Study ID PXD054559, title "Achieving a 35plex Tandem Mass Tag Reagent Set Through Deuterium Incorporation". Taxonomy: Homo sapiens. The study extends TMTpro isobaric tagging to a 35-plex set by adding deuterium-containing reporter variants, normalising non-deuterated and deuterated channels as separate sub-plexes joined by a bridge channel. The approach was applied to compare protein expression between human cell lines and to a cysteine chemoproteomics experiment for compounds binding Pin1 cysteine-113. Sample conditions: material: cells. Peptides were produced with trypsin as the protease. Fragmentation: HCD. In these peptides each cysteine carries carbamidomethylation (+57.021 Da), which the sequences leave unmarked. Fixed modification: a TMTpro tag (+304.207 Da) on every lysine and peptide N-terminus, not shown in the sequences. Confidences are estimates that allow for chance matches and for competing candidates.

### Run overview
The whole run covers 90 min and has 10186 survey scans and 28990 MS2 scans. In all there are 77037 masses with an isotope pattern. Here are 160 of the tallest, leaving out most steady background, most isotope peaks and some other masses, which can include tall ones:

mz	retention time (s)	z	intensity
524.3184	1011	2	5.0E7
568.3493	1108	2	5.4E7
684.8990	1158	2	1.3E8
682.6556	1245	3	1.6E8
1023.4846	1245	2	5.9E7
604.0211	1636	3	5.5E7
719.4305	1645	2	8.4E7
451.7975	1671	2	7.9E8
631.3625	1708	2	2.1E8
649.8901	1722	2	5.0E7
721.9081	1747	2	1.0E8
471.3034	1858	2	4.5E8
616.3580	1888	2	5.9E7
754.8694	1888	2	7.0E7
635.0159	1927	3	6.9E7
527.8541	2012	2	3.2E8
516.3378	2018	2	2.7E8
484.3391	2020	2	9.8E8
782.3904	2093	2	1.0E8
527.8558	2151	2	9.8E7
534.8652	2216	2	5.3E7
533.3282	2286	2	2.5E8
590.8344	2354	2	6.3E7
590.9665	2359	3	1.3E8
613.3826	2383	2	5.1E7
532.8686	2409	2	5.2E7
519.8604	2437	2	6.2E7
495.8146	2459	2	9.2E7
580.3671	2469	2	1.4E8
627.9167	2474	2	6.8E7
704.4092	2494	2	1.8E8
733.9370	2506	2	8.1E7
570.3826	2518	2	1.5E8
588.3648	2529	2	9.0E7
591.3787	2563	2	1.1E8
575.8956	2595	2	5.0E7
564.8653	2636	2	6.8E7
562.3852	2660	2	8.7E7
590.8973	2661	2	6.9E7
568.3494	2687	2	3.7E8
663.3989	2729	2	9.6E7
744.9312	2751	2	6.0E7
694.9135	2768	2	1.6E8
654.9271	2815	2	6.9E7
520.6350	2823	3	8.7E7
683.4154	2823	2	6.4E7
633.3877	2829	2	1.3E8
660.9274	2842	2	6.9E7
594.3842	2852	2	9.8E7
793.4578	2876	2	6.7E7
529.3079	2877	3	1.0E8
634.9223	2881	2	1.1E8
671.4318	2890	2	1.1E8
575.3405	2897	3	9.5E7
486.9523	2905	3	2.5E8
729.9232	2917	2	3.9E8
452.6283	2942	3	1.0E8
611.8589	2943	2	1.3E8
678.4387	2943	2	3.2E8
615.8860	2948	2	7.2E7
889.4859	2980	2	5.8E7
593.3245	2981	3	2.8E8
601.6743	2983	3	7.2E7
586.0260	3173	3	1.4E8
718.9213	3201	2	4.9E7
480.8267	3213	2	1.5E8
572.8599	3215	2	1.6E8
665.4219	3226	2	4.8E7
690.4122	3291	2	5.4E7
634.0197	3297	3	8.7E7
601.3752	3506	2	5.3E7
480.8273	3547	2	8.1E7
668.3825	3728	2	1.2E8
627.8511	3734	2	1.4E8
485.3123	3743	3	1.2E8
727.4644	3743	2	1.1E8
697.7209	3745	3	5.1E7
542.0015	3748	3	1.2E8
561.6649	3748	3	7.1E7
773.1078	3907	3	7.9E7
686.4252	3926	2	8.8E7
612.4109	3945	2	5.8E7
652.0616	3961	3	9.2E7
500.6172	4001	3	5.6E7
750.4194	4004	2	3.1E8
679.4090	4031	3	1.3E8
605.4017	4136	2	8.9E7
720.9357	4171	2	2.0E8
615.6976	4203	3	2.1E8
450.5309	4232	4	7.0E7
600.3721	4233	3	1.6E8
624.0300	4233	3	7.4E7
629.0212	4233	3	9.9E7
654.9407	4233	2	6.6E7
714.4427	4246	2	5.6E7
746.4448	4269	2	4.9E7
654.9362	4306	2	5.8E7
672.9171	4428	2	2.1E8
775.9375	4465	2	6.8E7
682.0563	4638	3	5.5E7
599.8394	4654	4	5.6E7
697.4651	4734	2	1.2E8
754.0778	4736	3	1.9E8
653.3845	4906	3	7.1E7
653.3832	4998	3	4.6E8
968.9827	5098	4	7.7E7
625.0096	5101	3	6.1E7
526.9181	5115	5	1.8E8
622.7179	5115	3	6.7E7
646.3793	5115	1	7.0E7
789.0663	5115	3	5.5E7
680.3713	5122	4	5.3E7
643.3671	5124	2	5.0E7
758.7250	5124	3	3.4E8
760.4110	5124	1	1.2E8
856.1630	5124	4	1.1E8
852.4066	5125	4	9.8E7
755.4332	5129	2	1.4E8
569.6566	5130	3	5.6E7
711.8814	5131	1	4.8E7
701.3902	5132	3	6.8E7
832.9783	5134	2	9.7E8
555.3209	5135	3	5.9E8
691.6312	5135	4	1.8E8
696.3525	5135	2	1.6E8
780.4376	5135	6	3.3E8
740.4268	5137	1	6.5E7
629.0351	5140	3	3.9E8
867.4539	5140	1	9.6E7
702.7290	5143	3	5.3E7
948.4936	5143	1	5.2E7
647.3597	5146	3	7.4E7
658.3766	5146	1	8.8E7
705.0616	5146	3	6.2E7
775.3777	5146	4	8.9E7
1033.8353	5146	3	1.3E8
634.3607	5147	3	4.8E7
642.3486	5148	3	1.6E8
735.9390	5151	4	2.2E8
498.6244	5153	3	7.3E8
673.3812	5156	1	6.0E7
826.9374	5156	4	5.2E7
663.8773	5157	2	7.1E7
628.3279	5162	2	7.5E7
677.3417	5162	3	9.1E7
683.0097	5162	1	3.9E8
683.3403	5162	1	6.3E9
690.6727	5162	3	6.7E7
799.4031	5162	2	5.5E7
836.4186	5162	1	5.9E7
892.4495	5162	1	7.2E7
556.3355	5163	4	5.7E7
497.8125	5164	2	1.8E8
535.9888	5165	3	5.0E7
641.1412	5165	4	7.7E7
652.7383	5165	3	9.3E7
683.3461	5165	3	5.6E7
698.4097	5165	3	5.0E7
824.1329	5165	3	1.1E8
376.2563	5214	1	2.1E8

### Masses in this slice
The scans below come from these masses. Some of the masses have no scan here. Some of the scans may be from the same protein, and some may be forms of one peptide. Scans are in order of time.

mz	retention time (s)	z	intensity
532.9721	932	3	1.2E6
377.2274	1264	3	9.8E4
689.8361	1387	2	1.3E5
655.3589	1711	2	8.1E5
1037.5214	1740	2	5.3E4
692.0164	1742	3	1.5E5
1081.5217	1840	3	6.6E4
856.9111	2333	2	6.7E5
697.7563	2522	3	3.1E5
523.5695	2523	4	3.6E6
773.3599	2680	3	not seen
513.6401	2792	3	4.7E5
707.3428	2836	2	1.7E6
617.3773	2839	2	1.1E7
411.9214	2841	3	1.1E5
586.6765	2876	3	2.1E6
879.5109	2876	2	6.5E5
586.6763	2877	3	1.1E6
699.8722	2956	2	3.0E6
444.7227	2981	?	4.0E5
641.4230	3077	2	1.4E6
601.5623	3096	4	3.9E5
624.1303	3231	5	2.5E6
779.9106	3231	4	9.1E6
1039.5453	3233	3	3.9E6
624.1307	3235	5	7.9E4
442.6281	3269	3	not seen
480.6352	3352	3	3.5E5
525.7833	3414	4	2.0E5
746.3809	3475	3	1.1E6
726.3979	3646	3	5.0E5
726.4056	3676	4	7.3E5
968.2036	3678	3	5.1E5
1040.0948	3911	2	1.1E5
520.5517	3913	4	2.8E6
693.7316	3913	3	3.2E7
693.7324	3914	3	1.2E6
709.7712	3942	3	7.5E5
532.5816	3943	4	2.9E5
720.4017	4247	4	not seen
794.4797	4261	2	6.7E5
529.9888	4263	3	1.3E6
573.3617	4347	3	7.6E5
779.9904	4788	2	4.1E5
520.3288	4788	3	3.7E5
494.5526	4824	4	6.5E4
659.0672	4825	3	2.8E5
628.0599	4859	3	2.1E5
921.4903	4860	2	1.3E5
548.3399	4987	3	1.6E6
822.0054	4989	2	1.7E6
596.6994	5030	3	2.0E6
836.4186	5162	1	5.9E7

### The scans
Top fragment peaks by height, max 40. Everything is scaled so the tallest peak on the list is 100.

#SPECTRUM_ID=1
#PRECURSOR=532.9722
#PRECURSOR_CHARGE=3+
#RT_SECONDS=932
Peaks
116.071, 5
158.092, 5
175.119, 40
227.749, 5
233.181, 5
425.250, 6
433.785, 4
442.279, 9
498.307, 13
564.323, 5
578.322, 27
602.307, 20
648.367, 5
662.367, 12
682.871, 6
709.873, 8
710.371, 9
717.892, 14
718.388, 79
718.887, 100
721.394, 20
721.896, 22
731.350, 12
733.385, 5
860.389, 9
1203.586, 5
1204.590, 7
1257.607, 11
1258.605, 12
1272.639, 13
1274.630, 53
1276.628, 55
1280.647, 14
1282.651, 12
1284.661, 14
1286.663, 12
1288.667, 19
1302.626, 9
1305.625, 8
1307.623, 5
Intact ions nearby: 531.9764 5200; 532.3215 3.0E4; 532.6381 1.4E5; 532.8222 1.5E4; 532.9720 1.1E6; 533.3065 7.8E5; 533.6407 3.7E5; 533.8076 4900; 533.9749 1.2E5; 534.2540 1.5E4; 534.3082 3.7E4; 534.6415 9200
Candidate: KEECPAVR
Conf.: near certain, 99%
Could also be: none in contention
Assignments: 158.09 is y1-NH3+; 175.12 is y1+; 425.25 is y4-NH3+; 433.79 is b2++; 442.28 is y4+; 498.31 is b3++; 578.32 is b4++; 602.31 is y5+; 662.37 is b6++; 731.35 is y6+; 860.39 is y7+

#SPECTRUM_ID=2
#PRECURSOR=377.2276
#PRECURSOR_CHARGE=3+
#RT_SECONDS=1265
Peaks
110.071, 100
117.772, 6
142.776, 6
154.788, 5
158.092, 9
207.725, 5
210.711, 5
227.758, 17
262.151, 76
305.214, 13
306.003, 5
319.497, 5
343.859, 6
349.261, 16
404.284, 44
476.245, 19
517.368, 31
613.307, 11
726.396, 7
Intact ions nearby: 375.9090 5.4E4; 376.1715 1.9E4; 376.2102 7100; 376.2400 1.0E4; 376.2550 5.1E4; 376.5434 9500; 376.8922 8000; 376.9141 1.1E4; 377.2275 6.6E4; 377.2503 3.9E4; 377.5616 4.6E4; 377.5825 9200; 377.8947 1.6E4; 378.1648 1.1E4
Candidate: VLHVDSR
Conf.: near certain, 98%
Could also be: none in contention
Assignments: 110.07 is imm(H); 158.09 is y1-NH3+; 262.15 is y2+; 305.21 is intact tag; 404.28 is b1+; 476.25 is y4+; 517.37 is b2+; 613.31 is y5+; 726.40 is y6+

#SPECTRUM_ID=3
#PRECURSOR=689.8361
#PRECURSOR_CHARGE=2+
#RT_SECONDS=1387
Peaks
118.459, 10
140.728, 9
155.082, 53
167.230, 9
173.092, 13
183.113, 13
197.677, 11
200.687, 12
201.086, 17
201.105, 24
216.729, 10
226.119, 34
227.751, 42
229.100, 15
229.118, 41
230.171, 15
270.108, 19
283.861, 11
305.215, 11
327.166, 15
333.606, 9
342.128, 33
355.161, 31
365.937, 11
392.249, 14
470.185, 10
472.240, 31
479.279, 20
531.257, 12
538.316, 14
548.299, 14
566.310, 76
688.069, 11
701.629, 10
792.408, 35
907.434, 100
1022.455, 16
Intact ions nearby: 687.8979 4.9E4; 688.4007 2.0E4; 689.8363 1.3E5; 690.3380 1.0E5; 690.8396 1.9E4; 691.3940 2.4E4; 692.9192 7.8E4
Candidate: SSSPEDPGAEV
Conf.: near certain, 99%
Could also be: none in contention
Assignments: 155.08 is internal-PG; 173.09 is internal-AE-CO; 201.09 is internal-AE; 226.12 is internal-PGA; 229.12 is y2-H2O+; 270.11 is internal-DPG; 305.22 is intact tag; 342.13 is internal-PED; 355.16 is internal-PGAE; 392.25 is b1+; 472.24 is y5+; 479.28 is b2+; 538.32 is a3+; 548.30 is b3-H2O+; 566.31 is b3+; 792.41 is b5+; 907.43 is b6+

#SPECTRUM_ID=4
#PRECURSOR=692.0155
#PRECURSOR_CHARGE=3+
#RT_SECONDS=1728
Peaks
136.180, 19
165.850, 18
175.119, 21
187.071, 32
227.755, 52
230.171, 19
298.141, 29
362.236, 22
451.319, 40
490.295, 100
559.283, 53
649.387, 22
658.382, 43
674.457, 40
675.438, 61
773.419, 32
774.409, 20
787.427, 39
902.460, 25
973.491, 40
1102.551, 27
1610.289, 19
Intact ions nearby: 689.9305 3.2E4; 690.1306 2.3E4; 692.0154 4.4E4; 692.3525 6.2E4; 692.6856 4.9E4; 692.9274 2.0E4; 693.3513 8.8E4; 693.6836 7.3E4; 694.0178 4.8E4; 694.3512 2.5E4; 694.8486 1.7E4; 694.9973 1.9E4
Candidate: GGAPAEGEGAAETLPEASR
Conf.: near certain, 99%
Could also be: none in contention
Assignments: 175.12 is y1+; 187.07 is internal-EG; 298.14 is internal-PAE; 362.24 is b1+; 490.30 is b3+; 559.28 is y5+; 658.38 is b5+; 773.42 is y7+; 787.43 is b6+; 902.46 is y8+; 973.49 is b8+

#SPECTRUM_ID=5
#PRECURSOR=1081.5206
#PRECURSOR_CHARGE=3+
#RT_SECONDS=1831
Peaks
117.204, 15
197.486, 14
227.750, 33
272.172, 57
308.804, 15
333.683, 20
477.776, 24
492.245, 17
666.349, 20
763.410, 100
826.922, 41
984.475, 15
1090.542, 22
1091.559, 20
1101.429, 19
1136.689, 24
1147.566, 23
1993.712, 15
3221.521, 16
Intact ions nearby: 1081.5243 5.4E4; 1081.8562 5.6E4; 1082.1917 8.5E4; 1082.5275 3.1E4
Candidate: RPGGAGGPPIQDEDEGEEGPTEPPPAEPR
Conf.: toss-up, 60%
Could also be: none in contention
Assignments: 272.17 is y2+; 333.68 is y6++; 477.78 is b8++; 492.25 is internal-PPPAE; 666.35 is y6+; 763.41 is y7+; 1090.54 is y10+; 1147.57 is y11+

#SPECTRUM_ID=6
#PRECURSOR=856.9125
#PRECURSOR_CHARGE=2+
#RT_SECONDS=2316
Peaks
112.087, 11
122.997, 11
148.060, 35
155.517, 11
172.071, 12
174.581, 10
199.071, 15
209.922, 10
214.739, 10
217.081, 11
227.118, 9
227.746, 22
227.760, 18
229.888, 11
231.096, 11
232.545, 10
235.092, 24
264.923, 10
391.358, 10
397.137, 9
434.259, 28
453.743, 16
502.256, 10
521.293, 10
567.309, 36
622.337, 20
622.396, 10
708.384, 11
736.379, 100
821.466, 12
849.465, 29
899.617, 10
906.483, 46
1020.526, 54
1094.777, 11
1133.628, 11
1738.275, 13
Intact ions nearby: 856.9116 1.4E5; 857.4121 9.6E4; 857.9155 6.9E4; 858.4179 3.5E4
Candidate: ESTNLGNLEESSE
Conf.: near certain, 99%
Could also be: none in contention
Assignments: 148.06 is y1+; 172.07 is internal-GN; 217.08 is y2-H2O+; 235.09 is y2+; 434.26 is b1+; 521.29 is b2+; 622.34 is b3+; 708.38 is a4+; 736.38 is b4+; 821.47 is a5+; 849.47 is b5+; 906.48 is b6+; 1020.53 is b7+

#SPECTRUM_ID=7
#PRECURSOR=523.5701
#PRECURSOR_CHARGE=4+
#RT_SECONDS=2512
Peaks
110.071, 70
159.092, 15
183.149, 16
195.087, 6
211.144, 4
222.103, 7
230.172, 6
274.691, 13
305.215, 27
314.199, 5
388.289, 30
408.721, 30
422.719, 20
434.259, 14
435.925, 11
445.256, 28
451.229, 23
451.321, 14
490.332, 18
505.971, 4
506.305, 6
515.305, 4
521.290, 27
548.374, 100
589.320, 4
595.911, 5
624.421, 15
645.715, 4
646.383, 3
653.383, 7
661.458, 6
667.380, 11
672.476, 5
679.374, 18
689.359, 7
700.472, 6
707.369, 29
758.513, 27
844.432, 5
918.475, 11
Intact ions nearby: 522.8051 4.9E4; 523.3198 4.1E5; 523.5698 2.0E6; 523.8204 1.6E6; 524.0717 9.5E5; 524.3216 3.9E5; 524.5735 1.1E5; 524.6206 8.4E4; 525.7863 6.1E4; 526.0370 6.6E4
Candidate: ESWHGKPLPK
Conf.: near certain, 99%
Could also be: none in contention
Assignments: 110.07 is imm(H); 159.09 is imm(W); 183.15 is internal-PL-CO; 195.09 is internal-HG; 211.14 is internal-PL; 274.69 is y2++; 305.22 is intact tag; 422.72 is b4++; 434.26 is b1+; 445.26 is b6+++; 451.23 is b5++; 451.32 is y1+; 490.33 is internal-GK; 515.31 is b8+++; 521.29 is b2+; 548.37 is y2+; 595.91 is y5++; 624.42 is y6++; 661.46 is y3+; 667.38 is b6++; 679.37 is a3+; 689.36 is b3-H2O+; 700.47 is internal-GKPL; 707.37 is b3+; 758.51 is y4+; 844.43 is b4+

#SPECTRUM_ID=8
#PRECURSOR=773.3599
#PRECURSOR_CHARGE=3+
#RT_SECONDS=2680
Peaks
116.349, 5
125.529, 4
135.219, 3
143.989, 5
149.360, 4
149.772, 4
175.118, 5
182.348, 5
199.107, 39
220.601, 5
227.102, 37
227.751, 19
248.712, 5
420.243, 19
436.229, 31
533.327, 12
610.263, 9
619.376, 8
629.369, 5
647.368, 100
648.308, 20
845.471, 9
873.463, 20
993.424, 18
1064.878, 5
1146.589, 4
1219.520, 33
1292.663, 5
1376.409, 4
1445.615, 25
Candidate: DLNPEPEPESEEPDGGFR
Conf.: near certain, 99%
Could also be: none in contention
Assignments: 175.12 is y1+; 199.11 is internal-PE-CO; 227.10 is internal-PE; 420.24 is b1+; 436.23 is y4+; 533.33 is b2+; 610.26 is y11++; 619.38 is a3+; 647.37 is b3+; 648.31 is y6+; 845.47 is a5+; 873.46 is b5+; 993.42 is y9+; 1219.52 is y11+; 1445.62 is y13+

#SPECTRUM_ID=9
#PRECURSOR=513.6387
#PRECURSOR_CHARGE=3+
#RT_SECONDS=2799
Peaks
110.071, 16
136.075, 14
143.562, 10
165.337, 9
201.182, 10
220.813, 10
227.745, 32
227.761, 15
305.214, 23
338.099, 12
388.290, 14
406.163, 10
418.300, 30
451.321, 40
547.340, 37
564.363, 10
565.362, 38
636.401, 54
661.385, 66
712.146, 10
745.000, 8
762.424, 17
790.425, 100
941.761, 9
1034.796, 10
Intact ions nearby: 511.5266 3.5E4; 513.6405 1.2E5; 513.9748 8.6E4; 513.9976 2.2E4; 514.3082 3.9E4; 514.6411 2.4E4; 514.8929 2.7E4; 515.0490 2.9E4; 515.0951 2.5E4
Candidate: LENEIANK
Conf.: toss-up, 60%
Could also be: LENELANK - toss-up, 40%
Mass alone cannot separate the I and L versions.
Assignments for the first candidate: 305.21 is intact tag; 418.30 is b1+; 451.32 is y1+; 547.34 is b2+; 565.36 is y2+; 636.40 is y3+; 661.39 is b3+; 790.43 is b4+

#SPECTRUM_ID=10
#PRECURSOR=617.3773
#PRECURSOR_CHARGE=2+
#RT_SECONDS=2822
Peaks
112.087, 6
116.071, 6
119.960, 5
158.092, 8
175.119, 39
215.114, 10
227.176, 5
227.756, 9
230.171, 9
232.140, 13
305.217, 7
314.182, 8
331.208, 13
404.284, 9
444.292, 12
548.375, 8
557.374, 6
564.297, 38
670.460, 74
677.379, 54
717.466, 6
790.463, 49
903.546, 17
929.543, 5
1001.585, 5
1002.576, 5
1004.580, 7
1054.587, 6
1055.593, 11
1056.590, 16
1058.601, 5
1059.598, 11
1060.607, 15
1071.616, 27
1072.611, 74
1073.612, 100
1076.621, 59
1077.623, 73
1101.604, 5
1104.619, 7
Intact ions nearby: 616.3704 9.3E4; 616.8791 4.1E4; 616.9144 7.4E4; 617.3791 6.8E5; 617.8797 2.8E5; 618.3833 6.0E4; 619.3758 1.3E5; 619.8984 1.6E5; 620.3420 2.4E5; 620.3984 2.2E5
Candidate: GSDIIIVGR
Conf.: near certain, 99%
Could also be: none in contention
Assignments: 112.09 is imm(R-NH3); 158.09 is y1-NH3+; 175.12 is y1+; 215.11 is y2-NH3+; 227.18 is internal-II; 232.14 is y2+; 314.18 is y3-NH3+; 331.21 is y3+; 444.29 is y4+; 557.37 is y5+; 564.30 is b3+; 670.46 is y6+; 677.38 is b4+; 790.46 is b5+; 903.55 is b6+

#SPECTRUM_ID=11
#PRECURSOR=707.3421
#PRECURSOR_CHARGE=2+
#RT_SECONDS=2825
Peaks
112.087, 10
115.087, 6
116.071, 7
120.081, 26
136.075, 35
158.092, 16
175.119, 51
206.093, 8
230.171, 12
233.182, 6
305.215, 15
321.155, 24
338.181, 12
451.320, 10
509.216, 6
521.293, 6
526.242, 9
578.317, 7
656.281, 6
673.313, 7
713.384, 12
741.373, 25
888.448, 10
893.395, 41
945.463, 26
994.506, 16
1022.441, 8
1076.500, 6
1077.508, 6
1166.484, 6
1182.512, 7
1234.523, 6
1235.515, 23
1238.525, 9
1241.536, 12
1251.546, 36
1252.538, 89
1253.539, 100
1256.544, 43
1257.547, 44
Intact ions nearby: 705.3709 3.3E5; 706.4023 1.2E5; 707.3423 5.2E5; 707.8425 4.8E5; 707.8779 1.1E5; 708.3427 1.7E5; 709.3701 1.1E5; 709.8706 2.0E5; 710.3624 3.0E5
Candidate: SEGYFGMYR
Conf.: near certain, 99%
Could also be: none in contention
Assignments: 112.09 is imm(R-NH3); 120.08 is imm(F); 136.08 is imm(Y); 158.09 is y1-NH3+; 175.12 is y1+; 305.22 is intact tag; 321.16 is y2-NH3+; 338.18 is y2+; 509.22 is y4-NH3+; 521.29 is b2+; 526.24 is y4+; 578.32 is b3+; 656.28 is y5-NH3+; 673.31 is y5+; 741.37 is b4+; 888.45 is b5+; 893.40 is y7+; 945.46 is b6+; 1022.44 is y8+; 1076.50 is b7+; 1077.51 is b7+ 13C

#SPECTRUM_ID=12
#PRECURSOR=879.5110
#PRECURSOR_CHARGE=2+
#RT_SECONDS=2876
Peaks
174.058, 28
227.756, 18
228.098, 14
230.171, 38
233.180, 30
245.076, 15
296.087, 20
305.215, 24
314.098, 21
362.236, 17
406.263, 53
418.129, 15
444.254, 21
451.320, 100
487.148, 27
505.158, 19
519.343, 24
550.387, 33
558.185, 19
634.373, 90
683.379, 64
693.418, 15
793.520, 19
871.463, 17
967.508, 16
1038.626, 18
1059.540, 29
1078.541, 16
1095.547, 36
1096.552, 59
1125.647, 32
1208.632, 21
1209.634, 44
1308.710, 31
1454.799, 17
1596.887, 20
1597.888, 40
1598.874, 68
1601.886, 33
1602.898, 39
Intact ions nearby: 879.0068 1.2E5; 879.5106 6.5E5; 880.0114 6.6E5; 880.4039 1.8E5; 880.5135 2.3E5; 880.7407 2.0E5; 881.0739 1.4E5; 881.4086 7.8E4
Candidate: TLDSGTSEIVK
Conf.: near certain, 99%
Could also be: none in contention
Assignments: 305.22 is intact tag; 406.26 is b1+; 451.32 is y1+; 519.34 is b2+; 550.39 is y2+; 634.37 is b3+; 1095.55 is b8+; 1208.63 is b9+

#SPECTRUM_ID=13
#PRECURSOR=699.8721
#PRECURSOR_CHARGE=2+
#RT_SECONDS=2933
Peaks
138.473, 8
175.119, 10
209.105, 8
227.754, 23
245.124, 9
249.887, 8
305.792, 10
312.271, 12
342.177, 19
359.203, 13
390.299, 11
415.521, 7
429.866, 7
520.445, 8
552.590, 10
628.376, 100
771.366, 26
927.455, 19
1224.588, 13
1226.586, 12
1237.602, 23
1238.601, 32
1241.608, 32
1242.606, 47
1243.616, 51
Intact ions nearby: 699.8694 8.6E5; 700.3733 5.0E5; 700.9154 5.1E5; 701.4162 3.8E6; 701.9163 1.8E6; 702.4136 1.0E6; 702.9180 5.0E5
Candidate: GMYDVGLPSR
Conf.: very likely, 90%
Could also be: none in contention
Assignments: 175.12 is y1+; 245.12 is y2-NH3+; 342.18 is y3-NH3+; 359.20 is y3+; 628.38 is y6+; 771.37 is b4+; 927.46 is b6+

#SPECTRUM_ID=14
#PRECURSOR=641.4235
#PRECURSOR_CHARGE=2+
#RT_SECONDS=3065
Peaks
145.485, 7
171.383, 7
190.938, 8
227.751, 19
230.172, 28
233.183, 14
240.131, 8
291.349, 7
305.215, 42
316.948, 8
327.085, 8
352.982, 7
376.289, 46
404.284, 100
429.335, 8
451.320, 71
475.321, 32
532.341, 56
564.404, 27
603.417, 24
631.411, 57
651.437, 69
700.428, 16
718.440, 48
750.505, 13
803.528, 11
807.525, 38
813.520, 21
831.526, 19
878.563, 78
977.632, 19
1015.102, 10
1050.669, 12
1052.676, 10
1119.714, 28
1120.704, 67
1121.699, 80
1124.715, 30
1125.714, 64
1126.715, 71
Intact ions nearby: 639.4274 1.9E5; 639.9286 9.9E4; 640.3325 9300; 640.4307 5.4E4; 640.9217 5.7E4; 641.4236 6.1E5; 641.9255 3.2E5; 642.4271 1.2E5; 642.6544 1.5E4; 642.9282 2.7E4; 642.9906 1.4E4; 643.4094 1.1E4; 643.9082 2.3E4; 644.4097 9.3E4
Candidate: VAGVSLK
Conf.: toss-up, 45%
Could also be: VAGSVLK - long shot, 30%
Two adjacent residues could be the other way round.
Assignments for the first candidate: 305.22 is intact tag; 376.29 is a1+; 404.28 is b1+; 451.32 is y1+; 475.32 is b2+; 532.34 is b3+; 564.40 is y2+; 603.42 is a4+; 631.41 is b4+; 651.44 is y3+; 700.43 is b5-H2O+; 718.44 is b5+; 750.51 is y4+; 803.53 is a6+; 807.53 is y5+; 813.52 is b6-H2O+; 831.53 is b6+; 878.56 is y6+

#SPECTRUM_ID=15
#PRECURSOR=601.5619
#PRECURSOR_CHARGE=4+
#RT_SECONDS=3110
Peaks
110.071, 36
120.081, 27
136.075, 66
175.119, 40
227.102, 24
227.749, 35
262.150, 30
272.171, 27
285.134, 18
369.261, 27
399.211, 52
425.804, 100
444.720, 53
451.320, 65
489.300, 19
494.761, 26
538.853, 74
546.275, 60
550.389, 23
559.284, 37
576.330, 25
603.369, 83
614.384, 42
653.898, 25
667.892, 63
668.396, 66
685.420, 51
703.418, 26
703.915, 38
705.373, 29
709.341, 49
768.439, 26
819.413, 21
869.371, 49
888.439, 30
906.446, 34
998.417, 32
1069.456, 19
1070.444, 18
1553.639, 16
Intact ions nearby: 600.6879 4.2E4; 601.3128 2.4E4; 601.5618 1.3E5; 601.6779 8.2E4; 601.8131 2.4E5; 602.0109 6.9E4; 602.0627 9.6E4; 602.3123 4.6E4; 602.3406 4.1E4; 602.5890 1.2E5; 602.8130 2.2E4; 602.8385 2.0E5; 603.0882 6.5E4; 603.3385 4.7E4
Candidate: KLPEEEAECYFHSR
Conf.: near certain, 99%
Could also be: none in contention
Assignments: 110.07 is imm(H); 120.08 is imm(F); 136.08 is imm(Y); 175.12 is y1+; 227.10 is internal-PE; 262.15 is y2+; 285.13 is internal-FH; 369.26 is b1++; 399.21 is y3+; 425.80 is b2++; 538.85 is b4++; 546.28 is y4+; 603.37 is b5++; 667.89 is b6++; 668.40 is b6++ 13C; 703.42 is b7++; 703.92 is b7++ 13C; 709.34 is y5+; 869.37 is y6+; 998.42 is y7+; 1069.46 is y8+; 1553.64 is y12+

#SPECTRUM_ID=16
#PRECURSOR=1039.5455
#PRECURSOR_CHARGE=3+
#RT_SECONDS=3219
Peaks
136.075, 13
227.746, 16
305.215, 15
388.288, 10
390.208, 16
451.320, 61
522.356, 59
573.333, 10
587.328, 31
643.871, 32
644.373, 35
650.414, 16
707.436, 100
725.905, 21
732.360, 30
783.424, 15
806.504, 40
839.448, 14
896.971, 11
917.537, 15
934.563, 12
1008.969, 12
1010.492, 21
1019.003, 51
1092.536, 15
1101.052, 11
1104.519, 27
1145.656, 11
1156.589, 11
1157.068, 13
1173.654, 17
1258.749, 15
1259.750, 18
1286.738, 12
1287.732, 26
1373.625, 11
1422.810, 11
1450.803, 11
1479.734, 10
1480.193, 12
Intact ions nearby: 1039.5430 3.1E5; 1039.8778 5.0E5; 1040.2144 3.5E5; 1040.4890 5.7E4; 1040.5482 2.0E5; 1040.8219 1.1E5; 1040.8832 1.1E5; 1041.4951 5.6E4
Candidate: TSRPENAIIYNNNEDFQVGQAK
Conf.: very likely, 90%
Could also be: none in contention
Assignments: 136.08 is imm(Y); 305.22 is intact tag; 451.32 is y1+; 522.36 is y2+; 587.33 is b8++; 643.87 is b9++; 644.37 is b9++ 13C; 650.41 is y3+; 707.44 is y4+; 806.50 is y5+; 839.45 is b12++; 917.54 is y6-NH3+; 934.56 is y6+; 1145.66 is a8+; 1173.65 is b8+; 1258.75 is a9+; 1259.75 is a9+ 13C; 1286.74 is b9+

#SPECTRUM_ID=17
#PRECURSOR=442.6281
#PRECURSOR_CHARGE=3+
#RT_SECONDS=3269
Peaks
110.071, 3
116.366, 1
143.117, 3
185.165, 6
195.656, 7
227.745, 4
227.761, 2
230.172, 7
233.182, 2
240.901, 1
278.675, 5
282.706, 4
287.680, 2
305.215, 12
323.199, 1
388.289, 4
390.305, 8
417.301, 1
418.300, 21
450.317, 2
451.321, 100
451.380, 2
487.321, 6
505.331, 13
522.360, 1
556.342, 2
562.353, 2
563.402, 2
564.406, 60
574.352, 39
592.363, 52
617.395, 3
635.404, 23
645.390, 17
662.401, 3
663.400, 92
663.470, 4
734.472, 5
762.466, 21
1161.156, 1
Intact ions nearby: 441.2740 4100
Candidate: ISSAVLK
Conf.: near certain, 99%
Could also be: none in contention
Assignments: 282.71 is y2++; 305.22 is intact tag; 390.31 is a1+; 418.30 is b1+; 451.32 is y1+; 487.32 is b2-H2O+; 505.33 is b2+; 564.41 is y2+; 574.35 is b3-H2O+; 592.36 is b3+; 635.40 is a4+; 645.39 is b4-H2O+; 663.40 is b4+; 663.47 is y3+; 734.47 is a5+; 762.47 is b5+

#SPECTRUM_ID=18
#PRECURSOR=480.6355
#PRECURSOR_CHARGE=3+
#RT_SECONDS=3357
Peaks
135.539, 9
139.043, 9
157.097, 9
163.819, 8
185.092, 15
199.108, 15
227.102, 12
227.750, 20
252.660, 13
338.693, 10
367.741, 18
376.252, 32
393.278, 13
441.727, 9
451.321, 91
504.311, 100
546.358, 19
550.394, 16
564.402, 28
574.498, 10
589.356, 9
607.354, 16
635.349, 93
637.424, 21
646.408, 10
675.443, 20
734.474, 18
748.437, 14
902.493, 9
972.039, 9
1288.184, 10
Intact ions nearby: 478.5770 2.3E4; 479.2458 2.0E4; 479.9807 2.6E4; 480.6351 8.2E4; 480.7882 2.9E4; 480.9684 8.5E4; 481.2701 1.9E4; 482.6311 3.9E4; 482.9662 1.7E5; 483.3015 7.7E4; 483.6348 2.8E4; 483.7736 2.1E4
Candidate: AQMIQIK
Conf.: near certain, 99%
Could also be: none in contention
Assignments: 376.25 is b1+; 451.32 is y1+; 504.31 is b2+; 564.40 is y2+; 607.35 is a3+; 635.35 is b3+; 675.44 is y3-NH3+; 748.44 is b4+

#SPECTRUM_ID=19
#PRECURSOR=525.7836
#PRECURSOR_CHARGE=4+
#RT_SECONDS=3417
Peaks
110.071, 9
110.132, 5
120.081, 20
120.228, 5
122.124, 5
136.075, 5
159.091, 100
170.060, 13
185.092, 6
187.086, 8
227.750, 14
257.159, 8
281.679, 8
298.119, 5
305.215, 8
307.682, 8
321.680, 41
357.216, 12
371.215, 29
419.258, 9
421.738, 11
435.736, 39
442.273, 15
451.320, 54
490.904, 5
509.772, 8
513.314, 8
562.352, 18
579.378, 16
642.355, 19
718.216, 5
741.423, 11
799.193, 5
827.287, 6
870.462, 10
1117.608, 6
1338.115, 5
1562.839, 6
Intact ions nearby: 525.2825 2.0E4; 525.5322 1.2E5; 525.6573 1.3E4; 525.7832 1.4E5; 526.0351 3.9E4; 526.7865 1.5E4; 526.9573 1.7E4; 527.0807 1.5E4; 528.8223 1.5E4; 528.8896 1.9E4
Candidate: HAEVEFTTDWQK with an M+1 precursor
Conf.: near certain, 99%
Could also be: none in contention
Assignments: 110.07 is imm(H); 120.08 is imm(F); 159.09 is imm(W); 257.16 is b2++; 281.68 is y2-NH3++; 305.22 is intact tag; 321.68 is b3++; 371.22 is b4++; 435.74 is b5++; 442.27 is b1+; 451.32 is y1+; 513.31 is b2+; 562.35 is y2-NH3+; 579.38 is y2+; 642.36 is b3+; 741.42 is b4+; 870.46 is b5+

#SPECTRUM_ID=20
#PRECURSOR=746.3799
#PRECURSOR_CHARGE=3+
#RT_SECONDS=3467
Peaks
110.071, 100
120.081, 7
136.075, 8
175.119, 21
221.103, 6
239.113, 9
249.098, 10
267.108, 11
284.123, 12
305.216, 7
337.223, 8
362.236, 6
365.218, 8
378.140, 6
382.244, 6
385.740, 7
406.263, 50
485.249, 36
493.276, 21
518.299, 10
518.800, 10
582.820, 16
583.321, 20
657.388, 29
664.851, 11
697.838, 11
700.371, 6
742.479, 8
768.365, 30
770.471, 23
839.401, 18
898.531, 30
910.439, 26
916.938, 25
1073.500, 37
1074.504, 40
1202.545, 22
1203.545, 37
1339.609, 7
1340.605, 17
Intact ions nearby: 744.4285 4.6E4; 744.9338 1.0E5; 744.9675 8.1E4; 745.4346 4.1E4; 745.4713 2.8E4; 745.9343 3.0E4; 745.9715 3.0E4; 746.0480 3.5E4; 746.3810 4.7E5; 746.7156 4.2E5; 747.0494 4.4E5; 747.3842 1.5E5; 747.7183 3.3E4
Candidate: TPPGLQHEYAAPADYFR
Conf.: near certain, 99%
Could also be: none in contention
Assignments: 110.07 is imm(H); 120.08 is imm(F); 136.08 is imm(Y); 175.12 is y1+; 239.11 is internal-HE-CO; 249.10 is internal-HE-H2O; 267.11 is internal-HE; 284.12 is internal-PAD; 305.22 is intact tag; 365.22 is internal-PPGL; 406.26 is b1+; 485.25 is y3+; 493.28 is internal-PPGLQ; 518.30 is b7++; 518.80 is b7++ 13C; 582.82 is b8++; 583.32 is b8++ 13C; 657.39 is b4+; 742.48 is a5+; 768.37 is y6+; 770.47 is b5+; 839.40 is y7+; 898.53 is b6+; 910.44 is y8+; 1073.50 is y9+; 1074.50 is y9+ 13C; 1202.55 is y10+; 1339.61 is y11+

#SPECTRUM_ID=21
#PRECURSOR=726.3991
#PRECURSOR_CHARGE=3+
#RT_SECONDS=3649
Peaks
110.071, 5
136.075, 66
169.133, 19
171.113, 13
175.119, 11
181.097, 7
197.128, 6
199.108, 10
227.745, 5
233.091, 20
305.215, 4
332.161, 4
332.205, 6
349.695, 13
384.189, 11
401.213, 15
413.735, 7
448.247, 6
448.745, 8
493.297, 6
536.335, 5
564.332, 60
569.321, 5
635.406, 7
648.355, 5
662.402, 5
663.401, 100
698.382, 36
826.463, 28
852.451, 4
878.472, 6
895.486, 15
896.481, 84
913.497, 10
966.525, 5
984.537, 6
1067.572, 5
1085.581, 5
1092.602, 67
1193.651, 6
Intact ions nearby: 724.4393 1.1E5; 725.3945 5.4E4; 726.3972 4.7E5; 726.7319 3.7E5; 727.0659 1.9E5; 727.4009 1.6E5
Candidate: STAVYSATPVPTPSLPER
Conf.: near certain, 99%
Could also be: none in contention
Assignments: 136.08 is imm(Y); 169.13 is internal-PV-CO; 171.11 is internal-AV; 175.12 is y1+; 181.10 is internal-TP-H2O; 197.13 is internal-PV; 199.11 is internal-TP; 305.22 is intact tag; 349.70 is y6++; 384.19 is y3-NH3+; 401.21 is y3+; 448.75 is y8++; 493.30 is b2+; 536.34 is a3+; 564.33 is b3+; 635.41 is a4+; 663.40 is b4+; 698.38 is y6+; 826.46 is b5+; 878.47 is y8-H2O+; 895.49 is b6-H2O+; 896.48 is y8+; 913.50 is b6+; 966.53 is b7-H2O+; 984.54 is b7+; 1067.57 is b8-H2O+; 1085.58 is b8+; 1092.60 is y10+; 1193.65 is y11+

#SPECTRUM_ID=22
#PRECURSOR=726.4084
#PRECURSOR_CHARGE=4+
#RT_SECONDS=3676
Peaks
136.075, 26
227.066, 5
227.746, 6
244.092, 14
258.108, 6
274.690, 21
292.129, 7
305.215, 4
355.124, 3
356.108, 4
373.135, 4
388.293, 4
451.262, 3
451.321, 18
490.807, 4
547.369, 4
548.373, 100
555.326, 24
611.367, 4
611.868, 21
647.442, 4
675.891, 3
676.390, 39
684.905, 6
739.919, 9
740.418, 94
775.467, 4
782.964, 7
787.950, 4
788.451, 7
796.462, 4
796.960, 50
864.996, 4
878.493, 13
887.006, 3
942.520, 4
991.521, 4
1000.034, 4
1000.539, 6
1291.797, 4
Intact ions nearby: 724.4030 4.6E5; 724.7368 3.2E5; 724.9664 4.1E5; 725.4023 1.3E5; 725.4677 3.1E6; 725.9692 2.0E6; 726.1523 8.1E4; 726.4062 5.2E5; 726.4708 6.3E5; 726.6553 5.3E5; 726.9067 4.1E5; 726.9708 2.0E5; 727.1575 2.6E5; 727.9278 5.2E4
Candidate: KNEELEQLYQDQEVPK
Conf.: near certain, 99%
Could also be: none in contention
Assignments: 136.08 is imm(Y); 244.09 is internal-NE; 258.11 is internal-EQ; 274.69 is y2++; 292.13 is internal-YQ; 305.22 is intact tag; 355.12 is internal-NEE-H2O; 373.14 is internal-NEE; 451.32 is y1+; 490.81 is b3++; 548.37 is y2+; 555.33 is b4++; 611.87 is b5++; 647.44 is y3+; 676.39 is b6++; 740.42 is b7++; 787.95 is b8-H2O++; 788.45 is b8-NH3++; 796.96 is b8++; 878.49 is b9++; 942.52 is b10++; 991.52 is b11-NH3++; 1000.03 is b11++; 1000.54 is b11++ 13C

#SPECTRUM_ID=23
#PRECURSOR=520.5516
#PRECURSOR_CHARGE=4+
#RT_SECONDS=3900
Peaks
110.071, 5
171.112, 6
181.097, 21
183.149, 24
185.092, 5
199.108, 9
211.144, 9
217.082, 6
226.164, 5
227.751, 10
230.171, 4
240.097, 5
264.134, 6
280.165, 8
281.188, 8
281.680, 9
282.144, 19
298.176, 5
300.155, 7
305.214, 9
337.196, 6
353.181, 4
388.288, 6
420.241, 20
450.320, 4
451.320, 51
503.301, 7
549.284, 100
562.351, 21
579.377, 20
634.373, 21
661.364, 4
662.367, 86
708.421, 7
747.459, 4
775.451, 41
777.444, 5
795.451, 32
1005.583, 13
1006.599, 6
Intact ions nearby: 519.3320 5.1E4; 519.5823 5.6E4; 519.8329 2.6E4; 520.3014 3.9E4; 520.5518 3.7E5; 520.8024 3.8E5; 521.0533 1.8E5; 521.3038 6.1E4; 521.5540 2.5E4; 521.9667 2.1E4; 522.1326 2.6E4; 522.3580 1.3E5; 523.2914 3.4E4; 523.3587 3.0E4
Candidate: DEILPTTPISEQK
Conf.: near certain, 99%
Could also be: none in contention
Assignments: 171.11 is internal-PT-CO; 181.10 is internal-PT-H2O; 183.15 is internal-LP-CO; 199.11 is internal-PT; 211.14 is internal-LP; 217.08 is internal-SE; 226.16 is y1++; 280.17 is internal-PIS-H2O; 281.68 is y2-NH3++; 282.14 is internal-PTT-H2O; 298.18 is internal-PIS; 300.16 is internal-PTT; 305.21 is intact tag; 420.24 is b1+; 451.32 is y1+; 503.30 is y6++; 549.28 is b2+; 562.35 is y2-NH3+; 579.38 is y2+; 634.37 is a3+; 662.37 is b3+; 708.42 is y3+; 747.46 is a4+; 775.45 is b4+; 777.44 is y4-H2O+; 795.45 is y4+; 1005.58 is y6+

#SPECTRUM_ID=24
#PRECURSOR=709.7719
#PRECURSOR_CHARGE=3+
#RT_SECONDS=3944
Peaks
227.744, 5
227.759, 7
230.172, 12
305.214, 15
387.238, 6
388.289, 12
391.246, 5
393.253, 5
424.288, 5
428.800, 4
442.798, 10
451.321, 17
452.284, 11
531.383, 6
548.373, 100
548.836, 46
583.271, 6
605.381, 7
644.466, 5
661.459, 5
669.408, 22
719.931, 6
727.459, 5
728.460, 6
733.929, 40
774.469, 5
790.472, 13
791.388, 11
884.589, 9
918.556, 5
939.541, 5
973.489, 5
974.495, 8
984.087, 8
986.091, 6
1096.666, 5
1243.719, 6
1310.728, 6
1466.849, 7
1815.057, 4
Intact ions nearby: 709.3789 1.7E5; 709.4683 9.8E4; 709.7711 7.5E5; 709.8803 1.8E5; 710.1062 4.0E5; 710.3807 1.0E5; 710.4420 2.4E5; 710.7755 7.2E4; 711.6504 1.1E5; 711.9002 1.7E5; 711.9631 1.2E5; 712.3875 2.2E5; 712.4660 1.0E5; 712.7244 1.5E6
Candidate: FKPDIQEIPK
Conf.: near certain, 99%
Could also be: none in contention
Assignments: 305.21 is intact tag; 387.24 is y4-NH3++; 424.29 is a1+; 442.80 is b2++; 451.32 is y1+; 452.28 is b1+; 548.37 is y2+; 548.84 is b4++; 583.27 is internal-PDIQE; 605.38 is b5++; 661.46 is y3+; 669.41 is b6++; 733.93 is b7++; 790.47 is b8++; 884.59 is b2+; 918.56 is y5+; 1096.67 is b4+; 1243.72 is y8+; 1466.85 is b7+

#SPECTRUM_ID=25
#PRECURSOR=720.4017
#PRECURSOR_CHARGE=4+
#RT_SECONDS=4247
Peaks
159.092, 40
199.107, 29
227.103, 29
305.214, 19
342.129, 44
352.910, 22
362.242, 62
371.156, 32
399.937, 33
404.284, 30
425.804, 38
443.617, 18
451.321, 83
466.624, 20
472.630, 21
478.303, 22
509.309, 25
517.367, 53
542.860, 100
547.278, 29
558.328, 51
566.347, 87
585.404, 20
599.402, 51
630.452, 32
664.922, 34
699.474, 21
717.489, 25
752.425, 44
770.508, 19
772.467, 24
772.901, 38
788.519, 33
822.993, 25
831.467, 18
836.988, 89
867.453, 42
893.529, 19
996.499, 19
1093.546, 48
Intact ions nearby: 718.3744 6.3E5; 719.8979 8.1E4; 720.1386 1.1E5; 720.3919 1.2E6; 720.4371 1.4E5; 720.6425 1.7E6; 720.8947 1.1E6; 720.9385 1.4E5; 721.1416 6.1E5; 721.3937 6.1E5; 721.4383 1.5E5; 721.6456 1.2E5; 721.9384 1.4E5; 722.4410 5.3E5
Candidate: IKPHLMSQELPEDWDK
Conf.: near certain, 99%
Could also be: none in contention
Assignments: 159.09 is imm(W); 199.11 is internal-PE-CO; 227.10 is internal-PE; 305.21 is intact tag; 342.13 is internal-PED; 362.24 is b4+++; 399.94 is b5+++; 425.80 is b2++; 443.62 is b6+++; 451.32 is y1+; 472.63 is b7+++; 542.86 is b4++; 547.28 is y6++; 558.33 is b9+++; 566.35 is y2+; 599.40 is b5++; 664.92 is b6++; 752.43 is y3+; 772.47 is b8++; 836.99 is b9++; 867.45 is y4+; 893.53 is b10++; 996.50 is y5+; 1093.55 is y6+

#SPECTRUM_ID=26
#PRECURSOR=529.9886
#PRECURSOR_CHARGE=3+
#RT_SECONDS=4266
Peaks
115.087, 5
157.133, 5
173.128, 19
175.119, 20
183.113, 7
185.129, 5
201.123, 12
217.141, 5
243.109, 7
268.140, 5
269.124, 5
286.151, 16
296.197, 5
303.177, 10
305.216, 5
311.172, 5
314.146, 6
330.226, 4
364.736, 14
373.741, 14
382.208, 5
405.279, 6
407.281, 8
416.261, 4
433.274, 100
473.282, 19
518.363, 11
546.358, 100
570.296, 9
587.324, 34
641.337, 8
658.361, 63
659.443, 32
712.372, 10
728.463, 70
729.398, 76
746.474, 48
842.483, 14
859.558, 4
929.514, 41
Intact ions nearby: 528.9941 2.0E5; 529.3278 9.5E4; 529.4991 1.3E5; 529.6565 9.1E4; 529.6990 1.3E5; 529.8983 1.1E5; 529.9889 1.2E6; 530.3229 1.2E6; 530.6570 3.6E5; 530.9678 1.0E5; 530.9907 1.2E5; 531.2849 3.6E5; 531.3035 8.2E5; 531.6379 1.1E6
Candidate: QLLSLAANGIQR
Conf.: near certain, 99%
Could also be: none in contention
Assignments: 157.13 is internal-LA-CO; 173.13 is internal-LS-CO; 175.12 is y1+; 183.11 is internal-LS-H2O; 185.13 is internal-LA; 201.12 is internal-LS; 243.11 is internal-ANG; 286.15 is y2-NH3+; 303.18 is y2+; 305.22 is intact tag; 314.15 is internal-AANG; 405.28 is a1+; 416.26 is y3+; 433.27 is b1+; 473.28 is y4+; 518.36 is a2+; 546.36 is b2+; 570.30 is y5-NH3+; 587.32 is y5+; 641.34 is y6-NH3+; 658.36 is y6+; 659.44 is b3+; 712.37 is y7-NH3+; 728.46 is b4-H2O+; 729.40 is y7+; 746.47 is b4+; 842.48 is y8+; 859.56 is b5+; 929.51 is y9+

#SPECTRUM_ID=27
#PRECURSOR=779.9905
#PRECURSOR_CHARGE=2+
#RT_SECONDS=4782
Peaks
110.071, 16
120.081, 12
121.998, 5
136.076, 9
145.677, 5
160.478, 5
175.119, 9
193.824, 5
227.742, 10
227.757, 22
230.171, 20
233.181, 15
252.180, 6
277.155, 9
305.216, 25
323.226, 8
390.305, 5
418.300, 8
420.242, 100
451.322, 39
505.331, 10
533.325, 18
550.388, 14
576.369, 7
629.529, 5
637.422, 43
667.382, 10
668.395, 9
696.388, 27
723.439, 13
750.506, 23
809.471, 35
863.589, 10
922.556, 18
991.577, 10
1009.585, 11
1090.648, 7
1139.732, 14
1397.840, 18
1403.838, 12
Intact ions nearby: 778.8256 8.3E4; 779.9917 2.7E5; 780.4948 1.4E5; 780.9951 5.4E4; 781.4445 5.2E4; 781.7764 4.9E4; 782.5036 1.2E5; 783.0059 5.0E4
Candidate: N(deam)LYIISVK
Conf.: near certain, 99%
Could also be: none in contention
Assignments: 136.08 is imm(Y); 277.16 is internal-LY; 305.22 is intact tag; 420.24 is b1+; 451.32 is y1+; 505.33 is a2+; 533.33 is b2+; 550.39 is y2+; 637.42 is y3+; 668.40 is a3+; 696.39 is b3+; 750.51 is y4+; 809.47 is b4+; 863.59 is y5+; 922.56 is b5+; 991.58 is b6-H2O+; 1009.59 is b6+; 1090.65 is b7-H2O+; 1139.73 is y7+

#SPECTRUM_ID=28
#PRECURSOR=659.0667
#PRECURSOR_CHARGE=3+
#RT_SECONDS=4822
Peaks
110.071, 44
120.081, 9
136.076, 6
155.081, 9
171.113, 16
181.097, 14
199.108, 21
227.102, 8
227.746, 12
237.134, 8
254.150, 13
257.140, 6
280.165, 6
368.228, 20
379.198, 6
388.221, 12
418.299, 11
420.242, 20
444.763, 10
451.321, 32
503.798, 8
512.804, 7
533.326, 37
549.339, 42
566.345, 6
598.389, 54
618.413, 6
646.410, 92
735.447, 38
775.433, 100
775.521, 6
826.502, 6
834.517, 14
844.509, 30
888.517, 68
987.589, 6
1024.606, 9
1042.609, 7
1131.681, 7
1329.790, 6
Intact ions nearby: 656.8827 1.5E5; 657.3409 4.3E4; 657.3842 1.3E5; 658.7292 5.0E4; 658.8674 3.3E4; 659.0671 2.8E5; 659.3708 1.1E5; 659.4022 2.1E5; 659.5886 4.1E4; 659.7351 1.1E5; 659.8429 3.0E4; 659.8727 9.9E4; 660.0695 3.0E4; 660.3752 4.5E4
Candidate: DILPTPTVVHFK
Conf.: near certain, 99%
Could also be: none in contention
Assignments: 110.07 is imm(H); 120.08 is imm(F); 171.11 is internal-PT-CO; 181.10 is internal-PT-H2O; 199.11 is internal-PT; 237.13 is internal-VH; 368.23 is y3++; 420.24 is b1+; 451.32 is y1+; 533.33 is b2+; 566.35 is y7++; 598.39 is y2+; 618.41 is a3+; 646.41 is b3+; 735.45 is y3+; 826.50 is b5-H2O+; 834.52 is y4+; 844.51 is b5+; 1024.61 is b7-H2O+; 1042.61 is b7+; 1131.68 is y7+; 1329.79 is y9+

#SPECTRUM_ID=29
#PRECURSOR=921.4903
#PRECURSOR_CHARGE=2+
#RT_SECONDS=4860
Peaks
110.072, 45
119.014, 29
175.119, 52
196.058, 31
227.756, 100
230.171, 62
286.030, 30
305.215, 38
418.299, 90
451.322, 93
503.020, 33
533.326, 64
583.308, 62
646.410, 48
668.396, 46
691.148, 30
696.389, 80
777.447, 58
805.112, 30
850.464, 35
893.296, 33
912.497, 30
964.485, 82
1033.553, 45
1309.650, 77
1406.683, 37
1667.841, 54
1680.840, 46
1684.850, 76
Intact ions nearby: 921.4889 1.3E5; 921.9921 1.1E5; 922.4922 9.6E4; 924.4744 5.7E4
Candidate: LDLMTPYLNTSNR
Conf.: near certain, 99%
Could also be: none in contention
Assignments: 175.12 is y1+; 305.22 is intact tag; 418.30 is b1+; 533.33 is b2+; 646.41 is b3+; 777.45 is b4+; 912.50 is prec-H2O++; 964.49 is y8+; 1309.65 is y11+; 1406.68 is y12-H2O+; 1667.84 is b12+

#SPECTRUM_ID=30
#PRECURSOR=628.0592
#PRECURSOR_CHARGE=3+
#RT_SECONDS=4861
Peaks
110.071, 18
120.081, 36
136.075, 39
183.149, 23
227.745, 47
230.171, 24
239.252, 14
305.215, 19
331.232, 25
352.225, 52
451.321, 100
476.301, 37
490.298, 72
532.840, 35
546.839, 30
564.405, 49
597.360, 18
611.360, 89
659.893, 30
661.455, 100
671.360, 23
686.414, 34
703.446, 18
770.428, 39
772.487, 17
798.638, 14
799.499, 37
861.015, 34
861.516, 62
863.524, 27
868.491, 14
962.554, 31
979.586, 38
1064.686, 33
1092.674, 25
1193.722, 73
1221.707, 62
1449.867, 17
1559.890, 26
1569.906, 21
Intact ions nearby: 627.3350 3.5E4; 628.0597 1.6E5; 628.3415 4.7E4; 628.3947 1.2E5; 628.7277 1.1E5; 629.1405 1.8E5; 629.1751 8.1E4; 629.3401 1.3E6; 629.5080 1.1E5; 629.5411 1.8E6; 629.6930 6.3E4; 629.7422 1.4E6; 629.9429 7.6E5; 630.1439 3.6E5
Candidate: RLEIYLEPLK
Conf.: near certain, 99%
Could also be: none in contention
Assignments: 136.08 is imm(Y); 305.22 is intact tag; 331.23 is y3++; 352.23 is b3++; 451.32 is y1+; 490.30 is b5++; 546.84 is b6++; 564.41 is y2+; 611.36 is b7++; 659.89 is b8++; 661.46 is y3+; 686.41 is b3-NH3+; 703.45 is b3+; 772.49 is y4-H2O+; 799.50 is b4-NH3+; 962.55 is b5-NH3+; 979.59 is b5+; 1064.69 is a6+; 1092.67 is b6+; 1193.72 is a7+; 1221.71 is b7+

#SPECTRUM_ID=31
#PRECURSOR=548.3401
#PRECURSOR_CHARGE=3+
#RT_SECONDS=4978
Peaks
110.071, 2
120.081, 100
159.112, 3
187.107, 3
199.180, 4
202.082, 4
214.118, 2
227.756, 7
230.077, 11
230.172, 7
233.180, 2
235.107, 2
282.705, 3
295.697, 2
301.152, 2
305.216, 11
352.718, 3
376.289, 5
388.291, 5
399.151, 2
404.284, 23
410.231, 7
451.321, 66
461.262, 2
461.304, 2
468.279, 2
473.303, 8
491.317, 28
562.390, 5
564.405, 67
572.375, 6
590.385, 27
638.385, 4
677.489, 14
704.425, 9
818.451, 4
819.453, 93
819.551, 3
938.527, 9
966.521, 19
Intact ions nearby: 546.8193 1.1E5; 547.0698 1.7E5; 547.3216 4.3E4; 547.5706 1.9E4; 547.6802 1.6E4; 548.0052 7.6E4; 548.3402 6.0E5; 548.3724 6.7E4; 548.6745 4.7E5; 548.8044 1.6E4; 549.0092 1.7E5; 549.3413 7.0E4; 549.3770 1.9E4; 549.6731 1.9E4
Candidate: VSVNDFIIK
Conf.: near certain, 99%
Could also be: none in contention
Assignments: 120.08 is imm(F); 159.11 is internal-SV-CO; 187.11 is internal-SV; 202.08 is internal-ND-CO; 214.12 is internal-VN; 230.08 is internal-ND; 282.71 is y2++; 301.15 is internal-SVN; 305.22 is intact tag; 376.29 is a1+; 404.28 is b1+; 451.32 is y1+; 473.30 is b2-H2O+; 491.32 is b2+; 562.39 is a3+; 564.41 is y2+; 572.38 is b3-H2O+; 590.39 is b3+; 677.49 is y3+; 704.43 is b4+; 819.45 is b5+; 938.53 is a6+; 966.52 is b6+

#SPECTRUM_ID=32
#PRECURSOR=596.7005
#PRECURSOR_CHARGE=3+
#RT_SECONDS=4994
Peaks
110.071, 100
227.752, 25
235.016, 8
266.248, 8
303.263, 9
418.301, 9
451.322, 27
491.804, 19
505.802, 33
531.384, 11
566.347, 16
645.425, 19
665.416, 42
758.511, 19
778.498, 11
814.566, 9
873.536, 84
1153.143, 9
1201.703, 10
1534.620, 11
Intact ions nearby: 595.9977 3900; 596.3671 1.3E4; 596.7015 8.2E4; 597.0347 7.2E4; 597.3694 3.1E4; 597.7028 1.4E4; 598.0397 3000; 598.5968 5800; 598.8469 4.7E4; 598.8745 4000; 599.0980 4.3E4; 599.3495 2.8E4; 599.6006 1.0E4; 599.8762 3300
Candidate: LLGGLDHIVDK
Conf.: near certain, 99%
Could also be: none in contention
Assignments: 110.07 is imm(H); 418.30 is b1+; 451.32 is y1+; 505.80 is b7++; 531.38 is b2+; 566.35 is y2+; 645.43 is b4+; 665.42 is y3+; 758.51 is b5+; 778.50 is y4+; 873.54 is b6+

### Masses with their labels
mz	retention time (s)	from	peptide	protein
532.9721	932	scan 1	KEECPAVR	P4HB
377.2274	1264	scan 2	VLHVDSR	CHM
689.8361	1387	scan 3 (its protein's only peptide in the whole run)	SSSPEDPGAEV	TSSC4 (rests on one peptide)
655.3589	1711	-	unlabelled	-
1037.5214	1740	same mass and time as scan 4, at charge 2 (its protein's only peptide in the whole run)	GGAPAEGEGAAETLPEASR	DNMT3A (rests on one peptide)
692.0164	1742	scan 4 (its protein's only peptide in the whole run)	GGAPAEGEGAAETLPEASR	DNMT3A (rests on one peptide)
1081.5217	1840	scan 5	RPGGAGGPPIQDEDEGEEGPTEPPPAEPR (uncertain)	PPP1R12C, if the peptide is right
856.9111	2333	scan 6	ESTNLGNLEESSE	CHM
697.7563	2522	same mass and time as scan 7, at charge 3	ESWHGKPLPK	TKT
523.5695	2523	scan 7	ESWHGKPLPK	TKT
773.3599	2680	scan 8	DLNPEPEPESEEPDGGFR	PPP1R12C
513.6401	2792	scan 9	LENEIANK (I or L uncertain)	PPFIA1 (or a close relative)
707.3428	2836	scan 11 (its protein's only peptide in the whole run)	SEGYFGMYR	SLC25A22 (rests on one peptide)
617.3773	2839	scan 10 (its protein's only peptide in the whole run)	GSDIIIVGR	UMPS (rests on one peptide)
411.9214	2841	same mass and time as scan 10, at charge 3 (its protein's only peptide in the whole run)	GSDIIIVGR	UMPS (rests on one peptide)
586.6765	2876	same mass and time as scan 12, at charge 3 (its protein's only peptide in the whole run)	TLDSGTSEIVK	ESF1 (rests on one peptide)
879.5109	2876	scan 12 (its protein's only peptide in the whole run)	TLDSGTSEIVK	ESF1 (rests on one peptide)
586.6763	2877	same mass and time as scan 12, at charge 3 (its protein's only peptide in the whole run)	TLDSGTSEIVK	ESF1 (rests on one peptide)
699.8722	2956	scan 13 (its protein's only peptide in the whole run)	GMYDVGLPSR	UAP1 (rests on one peptide)
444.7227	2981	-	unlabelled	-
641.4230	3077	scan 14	VAGVSLK (only a guess)	-
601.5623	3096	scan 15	KLPEEEAECYFHSR	PNPO
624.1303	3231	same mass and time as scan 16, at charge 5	TSRPENAIIYNNNEDFQVGQAK	TKT
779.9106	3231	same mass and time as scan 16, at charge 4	TSRPENAIIYNNNEDFQVGQAK	TKT
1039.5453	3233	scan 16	TSRPENAIIYNNNEDFQVGQAK	TKT
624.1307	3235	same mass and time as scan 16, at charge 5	TSRPENAIIYNNNEDFQVGQAK	TKT
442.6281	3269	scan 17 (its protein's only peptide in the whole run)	ISSAVLK	NDUFA8 (rests on one peptide)
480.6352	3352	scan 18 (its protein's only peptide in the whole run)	AQMIQIK	IFIT1 (or a close relative) (rests on one peptide)
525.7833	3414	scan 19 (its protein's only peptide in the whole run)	HAEVEFTTDWQK with an M+1 precursor	TRNT1 (rests on one peptide)
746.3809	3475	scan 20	TPPGLQHEYAAPADYFR	NUP58
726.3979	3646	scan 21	STAVYSATPVPTPSLPER	MRPS35
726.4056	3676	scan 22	KNEELEQLYQDQEVPK	PNPO
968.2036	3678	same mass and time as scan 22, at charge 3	KNEELEQLYQDQEVPK	PNPO
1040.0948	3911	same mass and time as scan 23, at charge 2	DEILPTTPISEQK	RPS3
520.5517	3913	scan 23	DEILPTTPISEQK	RPS3
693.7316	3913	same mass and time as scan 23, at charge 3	DEILPTTPISEQK	RPS3
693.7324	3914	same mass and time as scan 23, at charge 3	DEILPTTPISEQK	RPS3
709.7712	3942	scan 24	FKPDIQEIPK	WAPL
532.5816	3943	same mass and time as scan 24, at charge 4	FKPDIQEIPK	WAPL
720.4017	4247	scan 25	IKPHLMSQELPEDWDK	P4HB
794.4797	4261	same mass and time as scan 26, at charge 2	QLLSLAANGIQR	NUP58
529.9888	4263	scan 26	QLLSLAANGIQR	NUP58
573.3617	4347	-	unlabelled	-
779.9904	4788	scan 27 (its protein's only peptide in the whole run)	N(deam)LYIISVK	RPL23 (rests on one peptide)
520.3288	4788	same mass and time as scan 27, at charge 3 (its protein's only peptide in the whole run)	N(deam)LYIISVK	RPL23 (rests on one peptide)
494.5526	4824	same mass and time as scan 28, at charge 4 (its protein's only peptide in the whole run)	DILPTPTVVHFK	TNS4 (rests on one peptide)
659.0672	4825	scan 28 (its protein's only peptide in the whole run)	DILPTPTVVHFK	TNS4 (rests on one peptide)
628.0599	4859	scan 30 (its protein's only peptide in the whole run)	RLEIYLEPLK	ZFYVE27 (rests on one peptide)
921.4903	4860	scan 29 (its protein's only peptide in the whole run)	LDLMTPYLNTSNR	PRMT9 (rests on one peptide)
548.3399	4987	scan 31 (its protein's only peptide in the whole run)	VSVNDFIIK	PDHX (rests on one peptide)
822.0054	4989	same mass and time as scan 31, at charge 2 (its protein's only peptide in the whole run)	VSVNDFIIK	PDHX (rests on one peptide)
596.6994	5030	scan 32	LLGGLDHIVDK	WAPL
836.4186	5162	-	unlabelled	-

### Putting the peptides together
- Scans 1 and 25: 2 peptides of Protein disulfide-isomerase (P4HB, P07237). These scans cover residues 309-316 and 351-366 of its 508 residues.
- Scans 2 and 6: 2 peptides of Rab proteins geranylgeranyltransferase component A 1 (CHM, P24386). These scans cover residues 34-40 and 641-653 of its 653 residues.
- Scans 7 and 16: 2 peptides of Transketolase (TKT, P29401). These scans cover residues 255-264 and 472-493 of its 623 residues.
- Scans 15 and 22: 2 peptides of Pyridoxine-5'-phosphate oxidase (PNPO, Q9NVS9). These scans cover residues 148-161 and 187-202 of its 261 residues.
- Scans 20 and 26: 2 peptides of Nucleoporin p58/p45 (NUP58, Q9BVL2). These scans cover residues 292-303 and 331-347 of its 599 residues.
- Scans 24 and 32: 2 peptides of Wings apart-like protein homolog (WAPL, Q7Z5K2). These scans cover residues 51-60 and 817-827 of its 1190 residues.